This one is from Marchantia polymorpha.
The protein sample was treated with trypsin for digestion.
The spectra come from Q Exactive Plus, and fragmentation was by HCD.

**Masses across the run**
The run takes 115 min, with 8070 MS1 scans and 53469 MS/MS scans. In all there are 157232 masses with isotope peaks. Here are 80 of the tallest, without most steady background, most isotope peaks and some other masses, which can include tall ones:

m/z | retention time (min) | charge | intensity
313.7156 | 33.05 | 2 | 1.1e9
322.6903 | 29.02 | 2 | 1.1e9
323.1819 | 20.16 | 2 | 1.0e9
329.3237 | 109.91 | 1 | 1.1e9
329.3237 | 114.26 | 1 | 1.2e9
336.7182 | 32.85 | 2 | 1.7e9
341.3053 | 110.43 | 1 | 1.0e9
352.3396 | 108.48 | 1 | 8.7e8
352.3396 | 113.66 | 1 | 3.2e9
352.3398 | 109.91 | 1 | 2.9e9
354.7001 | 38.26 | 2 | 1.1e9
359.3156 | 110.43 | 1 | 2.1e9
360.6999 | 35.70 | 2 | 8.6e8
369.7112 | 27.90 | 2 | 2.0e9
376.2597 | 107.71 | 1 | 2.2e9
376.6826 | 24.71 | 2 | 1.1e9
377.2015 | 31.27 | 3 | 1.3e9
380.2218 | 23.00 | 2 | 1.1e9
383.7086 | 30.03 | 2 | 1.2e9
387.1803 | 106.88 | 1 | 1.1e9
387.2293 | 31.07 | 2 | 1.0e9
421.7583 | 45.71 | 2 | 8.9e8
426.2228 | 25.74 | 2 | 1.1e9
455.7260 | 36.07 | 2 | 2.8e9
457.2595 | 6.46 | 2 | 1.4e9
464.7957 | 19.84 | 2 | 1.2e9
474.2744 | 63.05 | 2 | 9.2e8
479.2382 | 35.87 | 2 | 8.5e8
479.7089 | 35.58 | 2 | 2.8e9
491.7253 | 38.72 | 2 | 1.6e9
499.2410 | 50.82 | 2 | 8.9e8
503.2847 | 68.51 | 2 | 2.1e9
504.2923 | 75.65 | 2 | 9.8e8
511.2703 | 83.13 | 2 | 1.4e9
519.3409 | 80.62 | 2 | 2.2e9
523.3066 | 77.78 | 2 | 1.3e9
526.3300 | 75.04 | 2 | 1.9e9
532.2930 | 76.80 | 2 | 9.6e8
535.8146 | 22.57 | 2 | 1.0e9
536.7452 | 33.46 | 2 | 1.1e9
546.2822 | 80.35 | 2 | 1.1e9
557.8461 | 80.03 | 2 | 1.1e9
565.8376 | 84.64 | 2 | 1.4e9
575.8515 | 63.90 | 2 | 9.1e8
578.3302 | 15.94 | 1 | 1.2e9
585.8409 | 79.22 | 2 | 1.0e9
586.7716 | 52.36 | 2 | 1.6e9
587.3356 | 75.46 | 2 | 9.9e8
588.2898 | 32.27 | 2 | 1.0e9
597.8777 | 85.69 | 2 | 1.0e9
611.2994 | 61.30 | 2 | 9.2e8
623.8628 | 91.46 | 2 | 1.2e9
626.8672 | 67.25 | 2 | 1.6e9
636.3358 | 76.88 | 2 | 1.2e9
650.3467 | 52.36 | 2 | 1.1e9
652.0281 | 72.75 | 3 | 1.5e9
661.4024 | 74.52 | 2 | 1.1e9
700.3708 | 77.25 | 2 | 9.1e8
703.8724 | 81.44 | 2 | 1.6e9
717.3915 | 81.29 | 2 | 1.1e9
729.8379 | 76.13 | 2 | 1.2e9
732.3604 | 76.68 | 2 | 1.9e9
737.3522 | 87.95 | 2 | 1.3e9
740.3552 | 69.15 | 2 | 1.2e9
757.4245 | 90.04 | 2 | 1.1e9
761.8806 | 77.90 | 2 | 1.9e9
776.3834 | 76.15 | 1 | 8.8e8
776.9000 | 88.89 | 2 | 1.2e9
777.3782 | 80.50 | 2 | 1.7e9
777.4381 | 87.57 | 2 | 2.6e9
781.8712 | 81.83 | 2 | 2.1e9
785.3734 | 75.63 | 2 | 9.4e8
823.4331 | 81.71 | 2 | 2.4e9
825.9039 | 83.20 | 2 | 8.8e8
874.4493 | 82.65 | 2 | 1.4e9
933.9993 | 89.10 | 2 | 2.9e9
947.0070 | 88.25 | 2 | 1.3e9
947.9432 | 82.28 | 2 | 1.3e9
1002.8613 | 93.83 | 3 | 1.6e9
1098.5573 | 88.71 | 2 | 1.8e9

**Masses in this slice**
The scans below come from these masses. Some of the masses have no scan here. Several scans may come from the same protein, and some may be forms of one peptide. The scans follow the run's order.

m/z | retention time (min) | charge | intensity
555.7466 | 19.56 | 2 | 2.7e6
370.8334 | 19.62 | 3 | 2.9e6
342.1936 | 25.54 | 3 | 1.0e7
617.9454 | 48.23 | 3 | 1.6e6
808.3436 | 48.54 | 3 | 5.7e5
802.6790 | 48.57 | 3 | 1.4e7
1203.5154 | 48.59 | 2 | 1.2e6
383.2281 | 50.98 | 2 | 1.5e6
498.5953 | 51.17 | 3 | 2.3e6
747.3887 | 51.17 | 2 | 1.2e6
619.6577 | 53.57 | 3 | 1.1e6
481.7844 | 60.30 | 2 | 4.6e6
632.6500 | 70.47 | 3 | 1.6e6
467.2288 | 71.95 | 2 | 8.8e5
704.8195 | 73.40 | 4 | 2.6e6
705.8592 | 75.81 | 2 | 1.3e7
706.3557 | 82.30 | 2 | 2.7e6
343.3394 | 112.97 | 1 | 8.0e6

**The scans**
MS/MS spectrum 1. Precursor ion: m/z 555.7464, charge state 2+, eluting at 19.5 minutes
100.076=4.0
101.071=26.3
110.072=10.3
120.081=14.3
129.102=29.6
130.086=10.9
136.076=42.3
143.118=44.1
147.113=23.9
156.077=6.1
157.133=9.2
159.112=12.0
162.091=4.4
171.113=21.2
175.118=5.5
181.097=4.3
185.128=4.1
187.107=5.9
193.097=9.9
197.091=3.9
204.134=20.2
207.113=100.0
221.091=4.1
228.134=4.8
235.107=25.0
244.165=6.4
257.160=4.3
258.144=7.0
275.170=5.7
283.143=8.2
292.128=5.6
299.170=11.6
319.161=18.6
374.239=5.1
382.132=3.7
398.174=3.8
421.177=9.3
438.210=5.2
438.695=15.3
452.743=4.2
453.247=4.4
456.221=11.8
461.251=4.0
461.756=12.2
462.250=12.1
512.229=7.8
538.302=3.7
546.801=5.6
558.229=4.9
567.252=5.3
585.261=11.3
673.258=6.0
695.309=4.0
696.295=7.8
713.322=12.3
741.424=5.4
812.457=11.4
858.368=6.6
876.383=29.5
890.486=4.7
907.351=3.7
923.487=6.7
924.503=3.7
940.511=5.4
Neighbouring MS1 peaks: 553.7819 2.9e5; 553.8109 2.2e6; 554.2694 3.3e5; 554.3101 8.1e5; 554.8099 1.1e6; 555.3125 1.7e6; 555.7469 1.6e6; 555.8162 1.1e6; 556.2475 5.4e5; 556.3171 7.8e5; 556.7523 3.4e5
Assignments: 101.071 = immonium Q, 110.072 = immonium H, 120.081 = immonium F, 129.102 = y1-H2O, 130.086 = y1-NH3, 136.076 = immonium Y, 147.113 = y1, 187.107 = y2-NH3, 204.134 = y2, 207.113 = a2, 235.107 = b2, 292.128 = int. YQ, 319.161 = y3, 382.132 = int. EHN[+0.9840], 398.174 = b3, 438.210 = y4-H2O, 438.695 = y7^2, 456.221 = y4, 512.229 = y8^2, 558.229 = int. YQEH, 567.252 = y5-H2O, 585.261 = y5, 695.309 = y6-H2O, 696.295 = y6-NH3, 713.322 = y6, 858.368 = y7-H2O, 876.383 = y7, 907.351 = b7
Top hit: SFYQEHN[+0.9840]GK
Confidence: 99%
Next best: none close
Protein: Nucleoside diphosphate kinase (Mp_3g24660, A0AAF6B4F0)

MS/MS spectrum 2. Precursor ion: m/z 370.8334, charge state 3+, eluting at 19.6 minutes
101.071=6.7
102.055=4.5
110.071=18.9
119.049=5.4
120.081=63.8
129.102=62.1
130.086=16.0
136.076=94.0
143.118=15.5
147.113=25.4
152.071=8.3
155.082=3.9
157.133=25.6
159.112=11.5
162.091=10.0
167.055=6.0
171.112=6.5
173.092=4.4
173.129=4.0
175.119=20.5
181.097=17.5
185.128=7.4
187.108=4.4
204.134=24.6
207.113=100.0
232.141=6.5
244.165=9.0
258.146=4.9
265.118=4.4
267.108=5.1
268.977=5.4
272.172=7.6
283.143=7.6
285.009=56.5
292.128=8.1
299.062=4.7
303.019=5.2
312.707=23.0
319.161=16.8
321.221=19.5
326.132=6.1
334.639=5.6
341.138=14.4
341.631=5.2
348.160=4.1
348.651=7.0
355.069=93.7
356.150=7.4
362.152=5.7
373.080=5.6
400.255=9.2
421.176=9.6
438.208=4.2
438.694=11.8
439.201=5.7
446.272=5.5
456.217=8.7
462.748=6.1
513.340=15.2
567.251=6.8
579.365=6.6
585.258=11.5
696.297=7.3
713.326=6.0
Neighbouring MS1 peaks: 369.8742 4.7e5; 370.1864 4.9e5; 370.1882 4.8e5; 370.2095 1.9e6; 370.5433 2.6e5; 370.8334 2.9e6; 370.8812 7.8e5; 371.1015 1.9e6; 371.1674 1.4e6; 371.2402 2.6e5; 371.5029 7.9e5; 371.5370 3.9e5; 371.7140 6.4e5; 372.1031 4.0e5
The same neutral mass as scan 1, in a different charge state and at about the same time. Shared peaks include that scan's y1, y2, y3, y4, y5, y6 and y7^2.
Assignments: 101.071 = immonium Q, 102.055 = immonium E, 110.071 = immonium H, 120.081 = immonium F, 129.102 = y1-H2O, 130.086 = y1-NH3, 136.076 = immonium Y, 147.113 = y1, 187.108 = y2-NH3, 204.134 = y2, 207.113 = a2, 267.108 = int. EH, 292.128 = int. YQ, 319.161 = y3, 348.160 = y6-H2O^2, 348.651 = y6-NH3^2, 438.208 = y4-H2O, 438.694 = y7^2, 456.217 = y4, 567.251 = y5-H2O, 585.258 = y5, 696.297 = y6-NH3, 713.326 = y6
Top hit: SFYQEHN[+0.9840]GK
Confidence: 99%
Next best: none close
Protein: Nucleoside diphosphate kinase (Mp_3g24660, A0AAF6B4F0)

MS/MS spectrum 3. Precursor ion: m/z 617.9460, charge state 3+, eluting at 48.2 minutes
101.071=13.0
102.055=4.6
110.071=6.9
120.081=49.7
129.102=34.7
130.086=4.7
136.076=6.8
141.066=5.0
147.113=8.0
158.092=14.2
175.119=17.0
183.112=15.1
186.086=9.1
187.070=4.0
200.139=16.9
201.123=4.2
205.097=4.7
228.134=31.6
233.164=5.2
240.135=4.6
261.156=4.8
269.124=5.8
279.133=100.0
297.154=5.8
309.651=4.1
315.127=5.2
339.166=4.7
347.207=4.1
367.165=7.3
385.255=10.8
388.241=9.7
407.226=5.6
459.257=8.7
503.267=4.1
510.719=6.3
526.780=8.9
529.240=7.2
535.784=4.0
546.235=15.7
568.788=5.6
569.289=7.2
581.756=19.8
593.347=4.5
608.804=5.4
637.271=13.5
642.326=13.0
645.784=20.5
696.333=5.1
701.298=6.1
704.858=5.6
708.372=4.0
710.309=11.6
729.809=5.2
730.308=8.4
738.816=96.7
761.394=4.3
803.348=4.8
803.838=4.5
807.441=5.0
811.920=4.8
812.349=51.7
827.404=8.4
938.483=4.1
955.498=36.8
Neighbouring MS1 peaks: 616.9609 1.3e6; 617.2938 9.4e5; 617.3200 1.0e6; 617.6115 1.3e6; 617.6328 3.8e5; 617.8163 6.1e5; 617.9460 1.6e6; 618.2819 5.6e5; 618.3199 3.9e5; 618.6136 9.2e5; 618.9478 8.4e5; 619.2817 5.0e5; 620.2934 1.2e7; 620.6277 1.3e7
Assignments: 101.071 = immonium Q, 102.055 = immonium E, 120.081 = immonium F, 158.092 = y1-NH3, 175.119 = y1, 187.070 = int. GE, 200.139 = a3, 205.097 = int. FG, 228.134 = b3, 309.651 = y5^2, 315.127 = int. GEQ, 367.165 = y6^2, 388.241 = y3, 503.267 = y4, 510.719 = y9^2, 546.235 = y10^2, 581.756 = y11^2, 637.271 = y12-NH3^2, 645.784 = y12^2, 701.298 = y13-H2O^2, 710.309 = y13^2, 729.809 = y14-H2O^2, 730.308 = y14-NH3^2, 738.816 = y14^2, 803.348 = y15-H2O^2, 803.838 = y15-NH3^2, 812.349 = y15^2
Top hit: GGLFGEQAAATDDDDGRR selected as M+1
Confidence: 99%
Next best: none close
Protein: Digalactosyldiacylglycerol synthase (AXG93_2381s1130, A0A176VP34)

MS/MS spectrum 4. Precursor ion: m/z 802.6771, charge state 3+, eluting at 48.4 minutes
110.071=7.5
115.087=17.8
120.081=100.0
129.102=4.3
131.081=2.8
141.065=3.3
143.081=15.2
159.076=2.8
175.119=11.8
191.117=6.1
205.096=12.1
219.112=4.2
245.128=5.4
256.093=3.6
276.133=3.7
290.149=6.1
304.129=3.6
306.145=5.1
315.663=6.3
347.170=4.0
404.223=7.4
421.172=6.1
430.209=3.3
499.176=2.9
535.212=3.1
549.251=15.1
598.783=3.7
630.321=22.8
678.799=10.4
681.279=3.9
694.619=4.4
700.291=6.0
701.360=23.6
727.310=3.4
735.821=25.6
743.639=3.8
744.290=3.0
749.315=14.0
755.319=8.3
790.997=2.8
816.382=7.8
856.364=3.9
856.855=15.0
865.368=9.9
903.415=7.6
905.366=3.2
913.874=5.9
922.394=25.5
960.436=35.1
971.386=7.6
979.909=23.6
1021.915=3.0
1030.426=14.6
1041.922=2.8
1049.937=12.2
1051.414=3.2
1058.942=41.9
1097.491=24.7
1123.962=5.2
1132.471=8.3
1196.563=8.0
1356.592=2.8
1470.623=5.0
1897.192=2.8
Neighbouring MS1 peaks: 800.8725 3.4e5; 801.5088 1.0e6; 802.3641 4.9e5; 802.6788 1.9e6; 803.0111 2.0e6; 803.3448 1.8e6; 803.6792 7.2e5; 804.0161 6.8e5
Assignments: 110.071 = immonium H, 115.087 = a2, 120.081 = immonium F, 131.081 = int. GT-CO, 141.065 = int. GT-H2O, 143.081 = b2, 159.076 = int. GT, 175.119 = y1, 191.117 = int. AF-CO, 205.096 = int. FG, 219.112 = int. AF, 276.133 = int. AFG, 290.149 = b3, 306.145 = int. FGT, 315.663 = y6^2, 347.170 = b4, 404.223 = y4, 421.172 = int. FGTD, 430.209 = b5-H2O, 549.251 = y11^2, 598.783 = y12^2, 630.321 = y6, 678.799 = y13^2, 701.360 = y7, 727.310 = y14-NH3^2, 735.821 = y14^2, 755.319 = y21^3, 816.382 = y8, 856.364 = y16-H2O^2, 856.855 = y16-NH3^2, 865.368 = y16^2, 903.415 = y9, 913.874 = y17-NH3^2, 922.394 = y17^2, 960.436 = y10, 971.386 = y18-NH3^2, 979.909 = y18^2, 1021.915 = y19-NH3^2, 1030.426 = y19^2, 1049.937 = y20-H2O^2, 1058.942 = y20^2, 1097.491 = y11, 1123.962 = y21-NH3^2, 1132.471 = y21^2, 1196.563 = y12, 1356.592 = y13, 1470.623 = y14
Top hit: AAFGTDNQMNC[+57.0215]VHGSDAPESAAR
Confidence: 99%
Next best: none close
Protein: Nucleoside diphosphate kinase (Mp_3g24660, A0AAF6B4F0)

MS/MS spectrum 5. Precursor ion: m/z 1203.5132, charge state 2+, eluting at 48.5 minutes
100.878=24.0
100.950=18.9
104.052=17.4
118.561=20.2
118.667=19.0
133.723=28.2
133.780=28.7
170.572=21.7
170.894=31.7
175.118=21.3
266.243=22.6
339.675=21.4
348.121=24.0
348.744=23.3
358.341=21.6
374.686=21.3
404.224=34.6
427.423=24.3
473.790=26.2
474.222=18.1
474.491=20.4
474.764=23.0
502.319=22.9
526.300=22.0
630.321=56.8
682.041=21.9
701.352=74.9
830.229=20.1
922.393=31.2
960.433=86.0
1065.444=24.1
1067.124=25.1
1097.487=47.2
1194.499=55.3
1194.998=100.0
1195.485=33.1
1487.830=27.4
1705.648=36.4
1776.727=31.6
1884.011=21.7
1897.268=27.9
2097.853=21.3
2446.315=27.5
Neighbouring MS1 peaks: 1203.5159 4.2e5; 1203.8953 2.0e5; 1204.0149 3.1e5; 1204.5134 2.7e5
The same neutral mass as scan 4, in a different charge state and at about the same time. Shared peaks include scan 4's y1, y4, y6, y7, y10, y11 and y17^2.
Assignments: 104.052 = immonium M, 175.118 = y1, 404.224 = y4, 630.321 = y6, 701.352 = y7, 922.393 = y17^2, 960.433 = y10, 1097.487 = y11, 1194.499 = precursor-H2O^2, 1194.998 = precursor-NH3^2, 1705.648 = b16, 1776.727 = b17
Top hit: AAFGTDNQMNC[+57.0215]VHGSDAPESAAR
Confidence: 90%
Next best: none close
Protein: Nucleoside diphosphate kinase (Mp_3g24660, A0AAF6B4F0)

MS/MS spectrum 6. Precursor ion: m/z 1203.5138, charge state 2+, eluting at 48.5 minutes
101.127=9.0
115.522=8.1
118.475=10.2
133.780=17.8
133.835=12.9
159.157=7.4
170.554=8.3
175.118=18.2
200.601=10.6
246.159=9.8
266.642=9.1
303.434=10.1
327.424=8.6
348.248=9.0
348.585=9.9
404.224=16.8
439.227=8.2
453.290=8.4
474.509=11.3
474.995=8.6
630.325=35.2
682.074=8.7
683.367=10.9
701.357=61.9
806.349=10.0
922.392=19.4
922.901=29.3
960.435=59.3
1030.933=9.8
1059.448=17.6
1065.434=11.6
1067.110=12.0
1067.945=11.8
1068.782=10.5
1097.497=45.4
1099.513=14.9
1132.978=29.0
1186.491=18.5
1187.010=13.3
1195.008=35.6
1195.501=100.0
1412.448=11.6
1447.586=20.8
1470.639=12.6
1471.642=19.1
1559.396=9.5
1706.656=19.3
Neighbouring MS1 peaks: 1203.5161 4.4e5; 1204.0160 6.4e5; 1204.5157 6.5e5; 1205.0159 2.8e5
The same precursor as scan 5 and at about the same time. The peaks in common include that scan's y1, y4, y6, y7, y10, y11 and y17^2.
Assignments: 175.118 = y1, 246.159 = y2, 404.224 = y4, 630.325 = y6, 701.357 = y7, 922.392 = y17^2, 922.901 = y17^2 isotope, 960.435 = y10, 1097.497 = y11, 1195.008 = precursor-NH3^2, 1470.639 = y14, 1471.642 = y14 isotope
Top hit: AAFGTDNQMNC[+57.0215]VHGSDAPESAAR
Confidence: 90%
Next best: none close
Protein: Nucleoside diphosphate kinase (Mp_3g24660, A0AAF6B4F0)

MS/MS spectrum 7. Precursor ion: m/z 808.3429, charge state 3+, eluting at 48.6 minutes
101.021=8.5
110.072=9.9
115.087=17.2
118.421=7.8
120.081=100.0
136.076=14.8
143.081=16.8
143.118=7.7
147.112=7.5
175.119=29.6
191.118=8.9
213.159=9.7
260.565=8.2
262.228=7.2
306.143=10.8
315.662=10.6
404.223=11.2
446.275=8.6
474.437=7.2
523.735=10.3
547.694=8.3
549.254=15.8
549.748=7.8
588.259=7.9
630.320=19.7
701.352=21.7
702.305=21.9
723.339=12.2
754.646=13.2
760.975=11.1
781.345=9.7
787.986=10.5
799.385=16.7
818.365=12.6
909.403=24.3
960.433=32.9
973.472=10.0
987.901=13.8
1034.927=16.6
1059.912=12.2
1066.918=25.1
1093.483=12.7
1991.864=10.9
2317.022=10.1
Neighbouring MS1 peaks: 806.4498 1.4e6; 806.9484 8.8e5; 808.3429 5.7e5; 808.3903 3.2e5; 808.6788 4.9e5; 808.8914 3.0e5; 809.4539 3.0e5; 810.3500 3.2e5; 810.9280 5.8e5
Assignments: 110.072 = immonium H, 115.087 = a2, 120.081 = immonium F, 143.081 = b2, 175.119 = y1, 306.143 = int. FGT, 315.662 = y6^2, 404.223 = y4, 549.254 = y11^2, 630.320 = y6, 701.352 = y7, 960.433 = y10, 987.901 = y18^2
Top hit: AAFGTDNQM[+15.9949]NC[+57.0215]VHGSDAPESAAR selected as M+1
Confidence: 90%
Next best: none close
Protein: Nucleoside diphosphate kinase (Mp_3g24660, A0AAF6B4F0)

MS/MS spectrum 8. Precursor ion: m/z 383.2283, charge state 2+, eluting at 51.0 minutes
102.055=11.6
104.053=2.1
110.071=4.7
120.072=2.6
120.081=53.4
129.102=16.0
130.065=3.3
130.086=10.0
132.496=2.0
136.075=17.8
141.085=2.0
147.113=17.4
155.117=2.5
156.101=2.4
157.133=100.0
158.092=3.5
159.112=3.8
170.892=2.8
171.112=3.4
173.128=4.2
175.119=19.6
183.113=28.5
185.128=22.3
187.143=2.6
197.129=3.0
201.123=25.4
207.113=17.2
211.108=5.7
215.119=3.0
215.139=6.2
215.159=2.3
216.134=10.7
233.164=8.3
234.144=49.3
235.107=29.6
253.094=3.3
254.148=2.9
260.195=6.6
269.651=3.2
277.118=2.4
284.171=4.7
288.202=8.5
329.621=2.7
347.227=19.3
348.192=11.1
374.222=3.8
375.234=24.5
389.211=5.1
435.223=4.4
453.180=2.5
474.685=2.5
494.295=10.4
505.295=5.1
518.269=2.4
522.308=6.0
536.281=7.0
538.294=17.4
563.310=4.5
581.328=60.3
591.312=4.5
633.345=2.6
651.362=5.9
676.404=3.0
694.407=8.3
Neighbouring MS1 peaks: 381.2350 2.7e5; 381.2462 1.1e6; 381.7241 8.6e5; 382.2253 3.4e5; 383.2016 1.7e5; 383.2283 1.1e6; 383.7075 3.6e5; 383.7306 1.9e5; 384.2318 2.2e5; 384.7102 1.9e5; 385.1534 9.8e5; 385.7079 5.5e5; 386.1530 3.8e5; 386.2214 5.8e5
Assignments: 120.081 = immonium F, 129.102 = y1-H2O, 130.086 = y1-NH3, 147.113 = y1, 157.133 = a2, 173.128 = int. LS-CO, 183.113 = int. LS-H2O, 185.128 = b2, 201.123 = int. LS, 207.113 = int. SF-CO, 216.134 = y2-H2O, 234.144 = y2, 235.107 = int. SF, 254.148 = b3-H2O, 347.227 = y3, 348.192 = int. LSF, 374.222 = precursor-H2O^2, 435.223 = int. SFIS, 494.295 = y4, 563.310 = y5-H2O, 581.328 = y5, 676.404 = y6-H2O, 694.407 = y6
Top hit: ALSFISK
Confidence: 99%
Next best: none close
Protein: Digalactosyldiacylglycerol synthase (AXG93_2381s1130, A0A176VP34)

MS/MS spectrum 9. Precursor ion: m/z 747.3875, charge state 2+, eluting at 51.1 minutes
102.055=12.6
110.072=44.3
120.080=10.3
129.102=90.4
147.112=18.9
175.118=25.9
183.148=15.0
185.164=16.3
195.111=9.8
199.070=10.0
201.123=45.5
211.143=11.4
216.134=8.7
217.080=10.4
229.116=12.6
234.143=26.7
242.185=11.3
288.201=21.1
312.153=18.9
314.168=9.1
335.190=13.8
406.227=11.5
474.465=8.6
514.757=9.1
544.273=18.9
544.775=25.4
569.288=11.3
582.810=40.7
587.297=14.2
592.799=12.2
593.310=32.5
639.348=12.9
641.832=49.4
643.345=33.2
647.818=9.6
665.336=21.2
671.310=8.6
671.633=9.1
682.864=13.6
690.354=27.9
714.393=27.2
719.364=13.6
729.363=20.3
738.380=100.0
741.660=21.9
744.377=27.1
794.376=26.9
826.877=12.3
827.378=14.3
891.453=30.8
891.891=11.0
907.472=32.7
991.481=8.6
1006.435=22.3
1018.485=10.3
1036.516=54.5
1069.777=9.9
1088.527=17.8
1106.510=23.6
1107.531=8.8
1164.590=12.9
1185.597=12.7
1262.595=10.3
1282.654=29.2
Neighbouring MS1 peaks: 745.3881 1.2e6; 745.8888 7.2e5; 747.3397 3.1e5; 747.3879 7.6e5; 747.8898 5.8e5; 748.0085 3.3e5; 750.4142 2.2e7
Assignments: 102.055 = a1, 129.102 = y1-H2O, 147.112 = y1, 199.070 = b2-H2O, 216.134 = y2-H2O, 217.080 = b2, 234.143 = y2, 312.153 = b3-H2O, 335.190 = y3, 406.227 = y4, 544.775 = b10^2, 569.288 = b5-H2O, 582.810 = y11^2, 587.297 = b5, 639.348 = y12^2, 665.336 = y7, 682.864 = y13^2, 738.380 = precursor-H2O^2, 794.376 = y8, 907.472 = y9, 1018.485 = y10-H2O, 1036.516 = y10, 1088.527 = b10, 1164.590 = y11
Top hit: ESLKELESTAATSK
Confidence: 99%
Next best: none close
Protein: Digalactosyldiacylglycerol synthase (AXG93_2381s1130, A0A176VP34)

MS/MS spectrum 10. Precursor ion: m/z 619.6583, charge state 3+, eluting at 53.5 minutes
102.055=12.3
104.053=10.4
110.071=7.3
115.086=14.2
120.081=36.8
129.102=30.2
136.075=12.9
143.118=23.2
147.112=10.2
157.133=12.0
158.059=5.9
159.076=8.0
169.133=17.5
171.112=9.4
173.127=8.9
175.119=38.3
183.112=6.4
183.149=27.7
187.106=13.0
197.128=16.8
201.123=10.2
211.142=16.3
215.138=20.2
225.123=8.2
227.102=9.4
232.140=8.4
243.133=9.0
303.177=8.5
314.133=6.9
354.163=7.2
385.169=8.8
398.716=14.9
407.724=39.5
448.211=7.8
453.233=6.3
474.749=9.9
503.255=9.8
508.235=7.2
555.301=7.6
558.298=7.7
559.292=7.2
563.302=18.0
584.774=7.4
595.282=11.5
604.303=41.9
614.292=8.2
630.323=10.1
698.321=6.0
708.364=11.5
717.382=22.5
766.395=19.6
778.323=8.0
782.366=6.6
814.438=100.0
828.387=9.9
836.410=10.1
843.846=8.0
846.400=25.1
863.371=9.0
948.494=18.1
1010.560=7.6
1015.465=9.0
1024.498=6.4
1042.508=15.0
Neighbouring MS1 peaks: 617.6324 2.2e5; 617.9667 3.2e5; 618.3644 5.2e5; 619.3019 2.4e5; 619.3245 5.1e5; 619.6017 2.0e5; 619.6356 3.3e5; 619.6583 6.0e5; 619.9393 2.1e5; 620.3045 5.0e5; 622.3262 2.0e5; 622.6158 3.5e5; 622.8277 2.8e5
Assignments: 102.055 = immonium E, 104.053 = immonium M, 159.076 = int. AS, 169.133 = int. PV-CO, 175.119 = y1, 197.128 = int. PV, 211.142 = b2-NH3, 215.138 = int. LT, 227.102 = int. EP, 303.177 = y2, 314.133 = int. SEP, 385.169 = int. ASEP, 398.716 = y7-H2O^2, 407.724 = y7^2, 503.255 = y4, 559.292 = b5, 604.303 = y5, 630.323 = b6, 717.382 = y6, 814.438 = y7, 828.387 = b8-H2O, 846.400 = b8, 1010.560 = y9
Top hit: VKEAMASEPVPLTAEQR selected as M+1
Confidence: 99%
Next best: none close
Protein: Digalactosyldiacylglycerol synthase (AXG93_2381s1130, A0A176VP34)

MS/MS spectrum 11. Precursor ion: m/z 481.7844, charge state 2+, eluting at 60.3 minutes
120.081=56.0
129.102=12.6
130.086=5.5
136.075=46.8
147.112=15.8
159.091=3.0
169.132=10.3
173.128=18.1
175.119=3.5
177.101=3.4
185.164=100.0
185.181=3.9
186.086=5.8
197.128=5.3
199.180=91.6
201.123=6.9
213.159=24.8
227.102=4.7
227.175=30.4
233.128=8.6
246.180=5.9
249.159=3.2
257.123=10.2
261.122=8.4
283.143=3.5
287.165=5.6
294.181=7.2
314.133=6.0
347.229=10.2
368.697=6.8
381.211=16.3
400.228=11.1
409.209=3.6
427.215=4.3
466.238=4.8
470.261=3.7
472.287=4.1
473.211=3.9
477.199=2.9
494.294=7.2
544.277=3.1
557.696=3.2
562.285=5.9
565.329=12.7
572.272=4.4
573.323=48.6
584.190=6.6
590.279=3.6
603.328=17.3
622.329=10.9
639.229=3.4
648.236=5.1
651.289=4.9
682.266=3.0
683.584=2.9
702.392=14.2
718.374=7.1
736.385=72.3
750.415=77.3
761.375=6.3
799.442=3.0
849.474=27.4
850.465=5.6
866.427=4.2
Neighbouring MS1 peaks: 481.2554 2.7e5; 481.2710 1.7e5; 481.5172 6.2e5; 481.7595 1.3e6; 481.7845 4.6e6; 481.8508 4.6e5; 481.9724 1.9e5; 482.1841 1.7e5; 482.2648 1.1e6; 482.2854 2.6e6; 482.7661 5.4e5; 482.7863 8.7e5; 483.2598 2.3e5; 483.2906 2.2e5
Assignments: 120.081 = immonium F, 129.102 = y1-H2O, 130.086 = y1-NH3, 147.112 = y1, 185.164 = a2, 213.159 = b2, 257.123 = int. GQA, 294.181 = y2, 381.211 = y3, 494.294 = y4, 565.329 = y5, 750.415 = y7, 799.442 = b8-NH3, 849.474 = y8
Top hit: LVGQALSFK
Confidence: 90%
Next best: none close
Protein: Expansin (Mp_4g06560, A0AAF6B727)

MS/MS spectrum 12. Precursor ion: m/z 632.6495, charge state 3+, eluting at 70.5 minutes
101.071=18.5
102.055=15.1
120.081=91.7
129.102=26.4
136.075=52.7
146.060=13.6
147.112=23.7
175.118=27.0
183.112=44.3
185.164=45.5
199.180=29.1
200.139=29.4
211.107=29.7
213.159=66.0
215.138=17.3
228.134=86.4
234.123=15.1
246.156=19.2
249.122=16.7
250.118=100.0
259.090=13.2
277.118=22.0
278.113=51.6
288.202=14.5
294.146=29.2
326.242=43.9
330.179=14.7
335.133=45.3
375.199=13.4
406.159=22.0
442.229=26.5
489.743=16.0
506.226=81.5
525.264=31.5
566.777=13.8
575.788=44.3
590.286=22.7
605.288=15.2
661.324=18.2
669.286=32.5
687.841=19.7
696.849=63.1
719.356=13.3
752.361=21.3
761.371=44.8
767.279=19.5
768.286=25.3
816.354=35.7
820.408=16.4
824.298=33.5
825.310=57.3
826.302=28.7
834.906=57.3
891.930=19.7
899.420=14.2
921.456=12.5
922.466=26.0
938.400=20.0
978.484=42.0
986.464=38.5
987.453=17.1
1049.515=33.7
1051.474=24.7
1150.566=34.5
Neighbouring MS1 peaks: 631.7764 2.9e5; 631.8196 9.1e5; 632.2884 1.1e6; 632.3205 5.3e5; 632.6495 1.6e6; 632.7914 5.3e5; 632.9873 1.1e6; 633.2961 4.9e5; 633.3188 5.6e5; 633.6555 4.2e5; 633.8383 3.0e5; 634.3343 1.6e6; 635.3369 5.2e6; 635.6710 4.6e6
Assignments: 102.055 = immonium E, 120.081 = immonium F, 175.118 = y1, 200.139 = a2, 211.107 = b2-NH3, 228.134 = b2, 246.156 = y2, 375.199 = b3, 406.159 = int. FEE, 489.743 = y9^2, 525.264 = y10^2, 566.777 = y11-H2O^2, 575.788 = y11^2, 687.841 = b13-H2O^2, 696.849 = b13^2, 719.356 = y6, 752.361 = b14-H2O^2, 761.371 = b14^2, 820.408 = y7, 834.906 = y15^2, 891.930 = y16^2, 921.456 = y8, 978.484 = y9, 1049.515 = y10, 1150.566 = y11
Top hit: LNFEELTAGTTSKEEAR
Confidence: 99%
Next best: none close
Protein: glycerol-3-phosphate 1-O-acyltransferase (AXG93_2402s1280, A0A176VTE1)
Looks chimeric with: NYGLFYPDM[+15.9949]K [z=2] - 147.112 = y1, 278.113 = b2, 294.146 = y2, 335.133 = b3, 506.226 = y4, 669.286 = y5, 816.354 = y6, 986.464 = y8

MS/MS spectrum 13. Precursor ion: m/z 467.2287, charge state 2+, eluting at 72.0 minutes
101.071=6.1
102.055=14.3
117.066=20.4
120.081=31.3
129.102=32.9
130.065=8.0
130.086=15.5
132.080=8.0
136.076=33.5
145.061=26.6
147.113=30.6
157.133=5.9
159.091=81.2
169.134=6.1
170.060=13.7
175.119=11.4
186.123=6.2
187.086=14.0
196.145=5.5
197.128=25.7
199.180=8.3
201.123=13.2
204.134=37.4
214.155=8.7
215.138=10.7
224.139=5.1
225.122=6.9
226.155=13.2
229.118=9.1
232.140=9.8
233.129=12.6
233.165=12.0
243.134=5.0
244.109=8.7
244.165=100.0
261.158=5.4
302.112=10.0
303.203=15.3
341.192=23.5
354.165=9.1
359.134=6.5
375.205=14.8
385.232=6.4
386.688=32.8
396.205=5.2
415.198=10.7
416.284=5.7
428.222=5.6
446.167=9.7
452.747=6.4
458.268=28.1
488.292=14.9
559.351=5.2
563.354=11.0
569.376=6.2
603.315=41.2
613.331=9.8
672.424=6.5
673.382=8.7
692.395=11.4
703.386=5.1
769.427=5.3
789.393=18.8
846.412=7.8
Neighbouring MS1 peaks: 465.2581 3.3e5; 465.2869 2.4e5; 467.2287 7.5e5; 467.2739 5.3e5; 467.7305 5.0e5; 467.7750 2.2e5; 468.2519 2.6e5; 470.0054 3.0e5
Assignments: 117.066 = a2, 129.102 = y1-H2O, 130.086 = y1-NH3, 145.061 = b2, 147.113 = y1, 159.091 = immonium W, 201.123 = int. DL-CO, 226.155 = y2-H2O, 229.118 = int. DL, 244.109 = int. GW, 244.165 = y2, 302.112 = int. WD, 359.134 = int. GWD, 375.205 = y3, 386.688 = y6-NH3^2, 415.198 = y7-NH3^2, 446.167 = b4, 488.292 = y4, 603.315 = y5, 789.393 = y6, 846.412 = y7
Top hit: SGWDLMPK
Confidence: 99%
Next best: none close
Protein: Digalactosyldiacylglycerol synthase (AXG93_2381s1130, A0A176VP34)
Looks chimeric with: QLEFLVGK [z=2] - 204.134 = y2, 303.203 = y3, 416.284 = y4, 563.354 = y5, 692.395 = y6

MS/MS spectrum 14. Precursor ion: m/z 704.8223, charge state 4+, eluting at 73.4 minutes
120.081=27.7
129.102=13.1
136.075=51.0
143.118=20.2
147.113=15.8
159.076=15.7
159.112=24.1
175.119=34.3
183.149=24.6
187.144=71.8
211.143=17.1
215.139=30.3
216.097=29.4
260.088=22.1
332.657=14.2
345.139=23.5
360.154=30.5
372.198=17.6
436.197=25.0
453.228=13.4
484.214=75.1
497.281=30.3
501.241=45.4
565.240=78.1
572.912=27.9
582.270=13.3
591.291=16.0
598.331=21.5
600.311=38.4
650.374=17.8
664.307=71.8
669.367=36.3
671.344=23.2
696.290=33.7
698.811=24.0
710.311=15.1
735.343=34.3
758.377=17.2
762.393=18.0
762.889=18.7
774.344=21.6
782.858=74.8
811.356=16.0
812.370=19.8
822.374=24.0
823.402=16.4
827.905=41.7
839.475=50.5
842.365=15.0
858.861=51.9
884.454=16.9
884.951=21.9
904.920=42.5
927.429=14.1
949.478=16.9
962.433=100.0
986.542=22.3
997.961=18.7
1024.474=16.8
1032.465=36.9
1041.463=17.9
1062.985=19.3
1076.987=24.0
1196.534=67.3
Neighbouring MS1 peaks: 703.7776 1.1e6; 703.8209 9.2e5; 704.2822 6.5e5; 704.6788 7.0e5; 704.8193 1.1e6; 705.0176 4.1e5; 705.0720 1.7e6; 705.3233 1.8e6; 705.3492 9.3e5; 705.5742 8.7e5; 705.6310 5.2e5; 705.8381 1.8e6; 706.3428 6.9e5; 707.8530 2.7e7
Assignments: 120.081 = immonium F, 175.119 = y1, 332.657 = y5^2, 345.139 = int. ETN, 360.154 = int. PFD, 372.198 = y3-CH4SO, 436.197 = y3, 484.214 = b4, 501.241 = y4-CH4SO, 565.240 = y4, 600.311 = y5-CH4SO, 664.307 = y5, 671.344 = y6-CH4SO, 698.811 = b11^2, 710.311 = b6, 735.343 = y6, 758.377 = y7-CH4SO, 774.344 = b13-NH3^2, 782.858 = b13^2, 811.356 = b7, 822.374 = y7, 904.920 = b15^2, 962.433 = b16^2, 997.961 = b17^2, 1032.465 = b18-H2O^2, 1041.463 = b18^2, 1076.987 = b19^2
Top hit: DRPDPETNEWRPAPFDASAVENM[+15.9949]R
Confidence: 99%
Next best: none close
Protein: glycerol-3-phosphate 1-O-acyltransferase (AXG93_2402s1280, A0A176VTE1)

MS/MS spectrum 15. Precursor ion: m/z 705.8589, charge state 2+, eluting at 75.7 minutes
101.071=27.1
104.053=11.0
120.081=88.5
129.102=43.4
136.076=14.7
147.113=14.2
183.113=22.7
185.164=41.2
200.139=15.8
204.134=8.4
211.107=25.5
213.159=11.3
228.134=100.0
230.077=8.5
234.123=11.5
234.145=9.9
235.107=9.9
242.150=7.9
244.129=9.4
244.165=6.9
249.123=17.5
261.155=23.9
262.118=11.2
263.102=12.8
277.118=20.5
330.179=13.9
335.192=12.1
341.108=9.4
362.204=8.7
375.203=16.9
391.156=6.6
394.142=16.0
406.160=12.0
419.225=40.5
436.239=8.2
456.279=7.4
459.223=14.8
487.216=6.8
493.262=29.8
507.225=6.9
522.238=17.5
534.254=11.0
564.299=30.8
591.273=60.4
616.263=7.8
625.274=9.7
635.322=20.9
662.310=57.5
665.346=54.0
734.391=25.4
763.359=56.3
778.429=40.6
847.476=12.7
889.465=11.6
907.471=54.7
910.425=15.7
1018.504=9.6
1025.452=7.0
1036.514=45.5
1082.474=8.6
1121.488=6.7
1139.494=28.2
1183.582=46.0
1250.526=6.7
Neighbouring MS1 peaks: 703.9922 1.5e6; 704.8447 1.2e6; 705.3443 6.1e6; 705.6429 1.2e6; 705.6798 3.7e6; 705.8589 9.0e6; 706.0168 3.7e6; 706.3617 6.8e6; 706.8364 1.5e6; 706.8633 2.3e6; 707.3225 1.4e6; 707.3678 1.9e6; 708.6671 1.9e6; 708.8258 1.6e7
Compared with scan 12, this peptide measures about 485.22 Da lighter. The peaks in common include scan 12's b2 and b3. Shifted by that mass: that scan's y7 to 335.192 (y3 here), y8 to 436.239 (y4 here), y9 to 493.262 (y5 here), y10 to 564.299 (y6 here), y11 to 665.346 (y7 here).
Assignments: 120.081 = immonium F, 129.102 = y1-H2O, 147.113 = y1, 200.139 = a2, 211.107 = b2-NH3, 228.134 = b2, 234.123 = int. NF-CO, 234.145 = y2, 249.123 = int. FE-CO, 262.118 = int. NF, 277.118 = int. FE, 335.192 = y3, 375.203 = b3, 406.160 = int. FEE, 436.239 = y4, 487.216 = b4-NH3, 493.262 = y5, 564.299 = y6, 616.263 = b5-NH3, 665.346 = y7, 778.429 = y8, 889.465 = y9-H2O, 907.471 = y9, 1018.504 = y10-H2O, 1036.514 = y10, 1183.582 = y11
Top hit: LNFEELTAGTTSK
Confidence: 99%
Next best: none close
Protein: glycerol-3-phosphate 1-O-acyltransferase (AXG93_2402s1280, A0A176VTE1)

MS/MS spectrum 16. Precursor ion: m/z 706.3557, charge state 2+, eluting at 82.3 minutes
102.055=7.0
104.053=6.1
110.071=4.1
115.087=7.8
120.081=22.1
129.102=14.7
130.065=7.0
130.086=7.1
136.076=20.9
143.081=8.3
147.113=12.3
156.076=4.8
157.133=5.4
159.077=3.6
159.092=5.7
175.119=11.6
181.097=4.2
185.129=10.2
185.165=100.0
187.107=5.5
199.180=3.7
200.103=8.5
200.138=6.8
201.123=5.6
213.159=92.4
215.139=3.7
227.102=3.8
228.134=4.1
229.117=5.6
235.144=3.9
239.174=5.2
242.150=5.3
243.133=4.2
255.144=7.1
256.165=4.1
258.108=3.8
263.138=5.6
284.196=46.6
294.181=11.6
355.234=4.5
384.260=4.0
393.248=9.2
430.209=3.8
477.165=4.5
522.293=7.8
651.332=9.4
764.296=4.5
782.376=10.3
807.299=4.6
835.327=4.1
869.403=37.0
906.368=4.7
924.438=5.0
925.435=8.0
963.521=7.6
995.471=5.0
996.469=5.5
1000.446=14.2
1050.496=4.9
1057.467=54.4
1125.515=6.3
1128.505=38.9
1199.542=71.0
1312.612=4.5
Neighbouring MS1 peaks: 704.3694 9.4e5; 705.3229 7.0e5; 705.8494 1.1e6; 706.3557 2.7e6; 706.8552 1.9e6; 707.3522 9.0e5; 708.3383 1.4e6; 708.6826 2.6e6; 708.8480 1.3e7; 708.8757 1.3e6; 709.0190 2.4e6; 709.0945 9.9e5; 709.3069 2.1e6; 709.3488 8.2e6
Assignments: 102.055 = immonium E, 104.053 = immonium M, 115.087 = int. AA-CO, 120.081 = immonium F, 129.102 = y1-H2O, 130.086 = y1-NH3, 143.081 = int. AA, 147.113 = y1, 157.133 = int. LA-CO, 185.129 = int. LA, 185.165 = a2, 200.103 = int. AAG, 201.123 = int. EV-CO, 213.159 = b2, 229.117 = int. EV, 256.165 = int. LAA, 284.196 = b3, 294.181 = y2, 355.234 = b4, 393.248 = y3, 477.165 = int. SMEE, 522.293 = y4, 651.332 = y5, 782.376 = y6, 869.403 = y7, 1000.446 = y8, 1057.467 = y9, 1128.505 = y10, 1199.542 = y11, 1312.612 = y12
Top hit: VLAAGMSMEEVFK
Confidence: 90%
Next best: none close
Protein: Flotillin-like (AXG93_2189s1430, A0A176WQX3)

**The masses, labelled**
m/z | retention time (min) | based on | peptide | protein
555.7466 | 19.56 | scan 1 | SFYQEHN[+0.9840]GK | Nucleoside diphosphate kinase (A0AAF6B4F0)
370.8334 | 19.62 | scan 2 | SFYQEHN[+0.9840]GK | Nucleoside diphosphate kinase (A0AAF6B4F0)
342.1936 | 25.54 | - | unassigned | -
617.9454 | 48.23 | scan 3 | GGLFGEQAAATDDDDGRR selected as M+1 | Digalactosyldiacylglycerol synthase (A0A176VP34)
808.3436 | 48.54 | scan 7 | AAFGTDNQM[+15.9949]NC[+57.0215]VHGSDAPESAAR selected as M+1 | Nucleoside diphosphate kinase (A0AAF6B4F0)
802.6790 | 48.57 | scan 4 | AAFGTDNQMNC[+57.0215]VHGSDAPESAAR | Nucleoside diphosphate kinase (A0AAF6B4F0)
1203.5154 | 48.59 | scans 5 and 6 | AAFGTDNQMNC[+57.0215]VHGSDAPESAAR | Nucleoside diphosphate kinase (A0AAF6B4F0)
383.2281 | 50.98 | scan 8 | ALSFISK | Digalactosyldiacylglycerol synthase (A0A176VP34)
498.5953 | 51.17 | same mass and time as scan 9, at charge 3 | ESLKELESTAATSK | Digalactosyldiacylglycerol synthase (A0A176VP34)
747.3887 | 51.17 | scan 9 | ESLKELESTAATSK | Digalactosyldiacylglycerol synthase (A0A176VP34)
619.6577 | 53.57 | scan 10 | VKEAMASEPVPLTAEQR selected as M+1 | Digalactosyldiacylglycerol synthase (A0A176VP34)
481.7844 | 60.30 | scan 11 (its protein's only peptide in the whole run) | LVGQALSFK | Expansin (A0AAF6B727) (rests on one peptide)
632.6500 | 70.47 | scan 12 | LNFEELTAGTTSKEEAR | glycerol-3-phosphate 1-O-acyltransferase (A0A176VTE1)
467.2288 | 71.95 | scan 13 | SGWDLMPK | Digalactosyldiacylglycerol synthase (A0A176VP34)
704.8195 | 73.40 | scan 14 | DRPDPETNEWRPAPFDASAVENM[+15.9949]R | glycerol-3-phosphate 1-O-acyltransferase (A0A176VTE1)
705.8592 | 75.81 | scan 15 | LNFEELTAGTTSK | glycerol-3-phosphate 1-O-acyltransferase (A0A176VTE1)
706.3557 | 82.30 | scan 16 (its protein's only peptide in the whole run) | VLAAGMSMEEVFK | Flotillin-like (A0A176WQX3) (rests on one peptide)
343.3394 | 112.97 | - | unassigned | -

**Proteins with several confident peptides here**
- Scans 1, 2, 4, 5, 6 and 7: 2 peptides of Nucleoside diphosphate kinase (Mp_3g24660, A0AAF6B4F0). These scans cover residues 69-77 and 128-150 of its 177 residues.
- Scans 3, 8, 9, 10 and 13: 5 peptides of Digalactosyldiacylglycerol synthase (AXG93_2381s1130, A0A176VP34). These scans cover residues 21-27, 155-162, 224-237, 366-383 and 735-751 of its 884 residues.
- Scans 12, 14 and 15: 3 peptides of glycerol-3-phosphate 1-O-acyltransferase (AXG93_2402s1280, A0A176VTE1). These scans cover residues 348-371 and 423-439 of its 496 residues.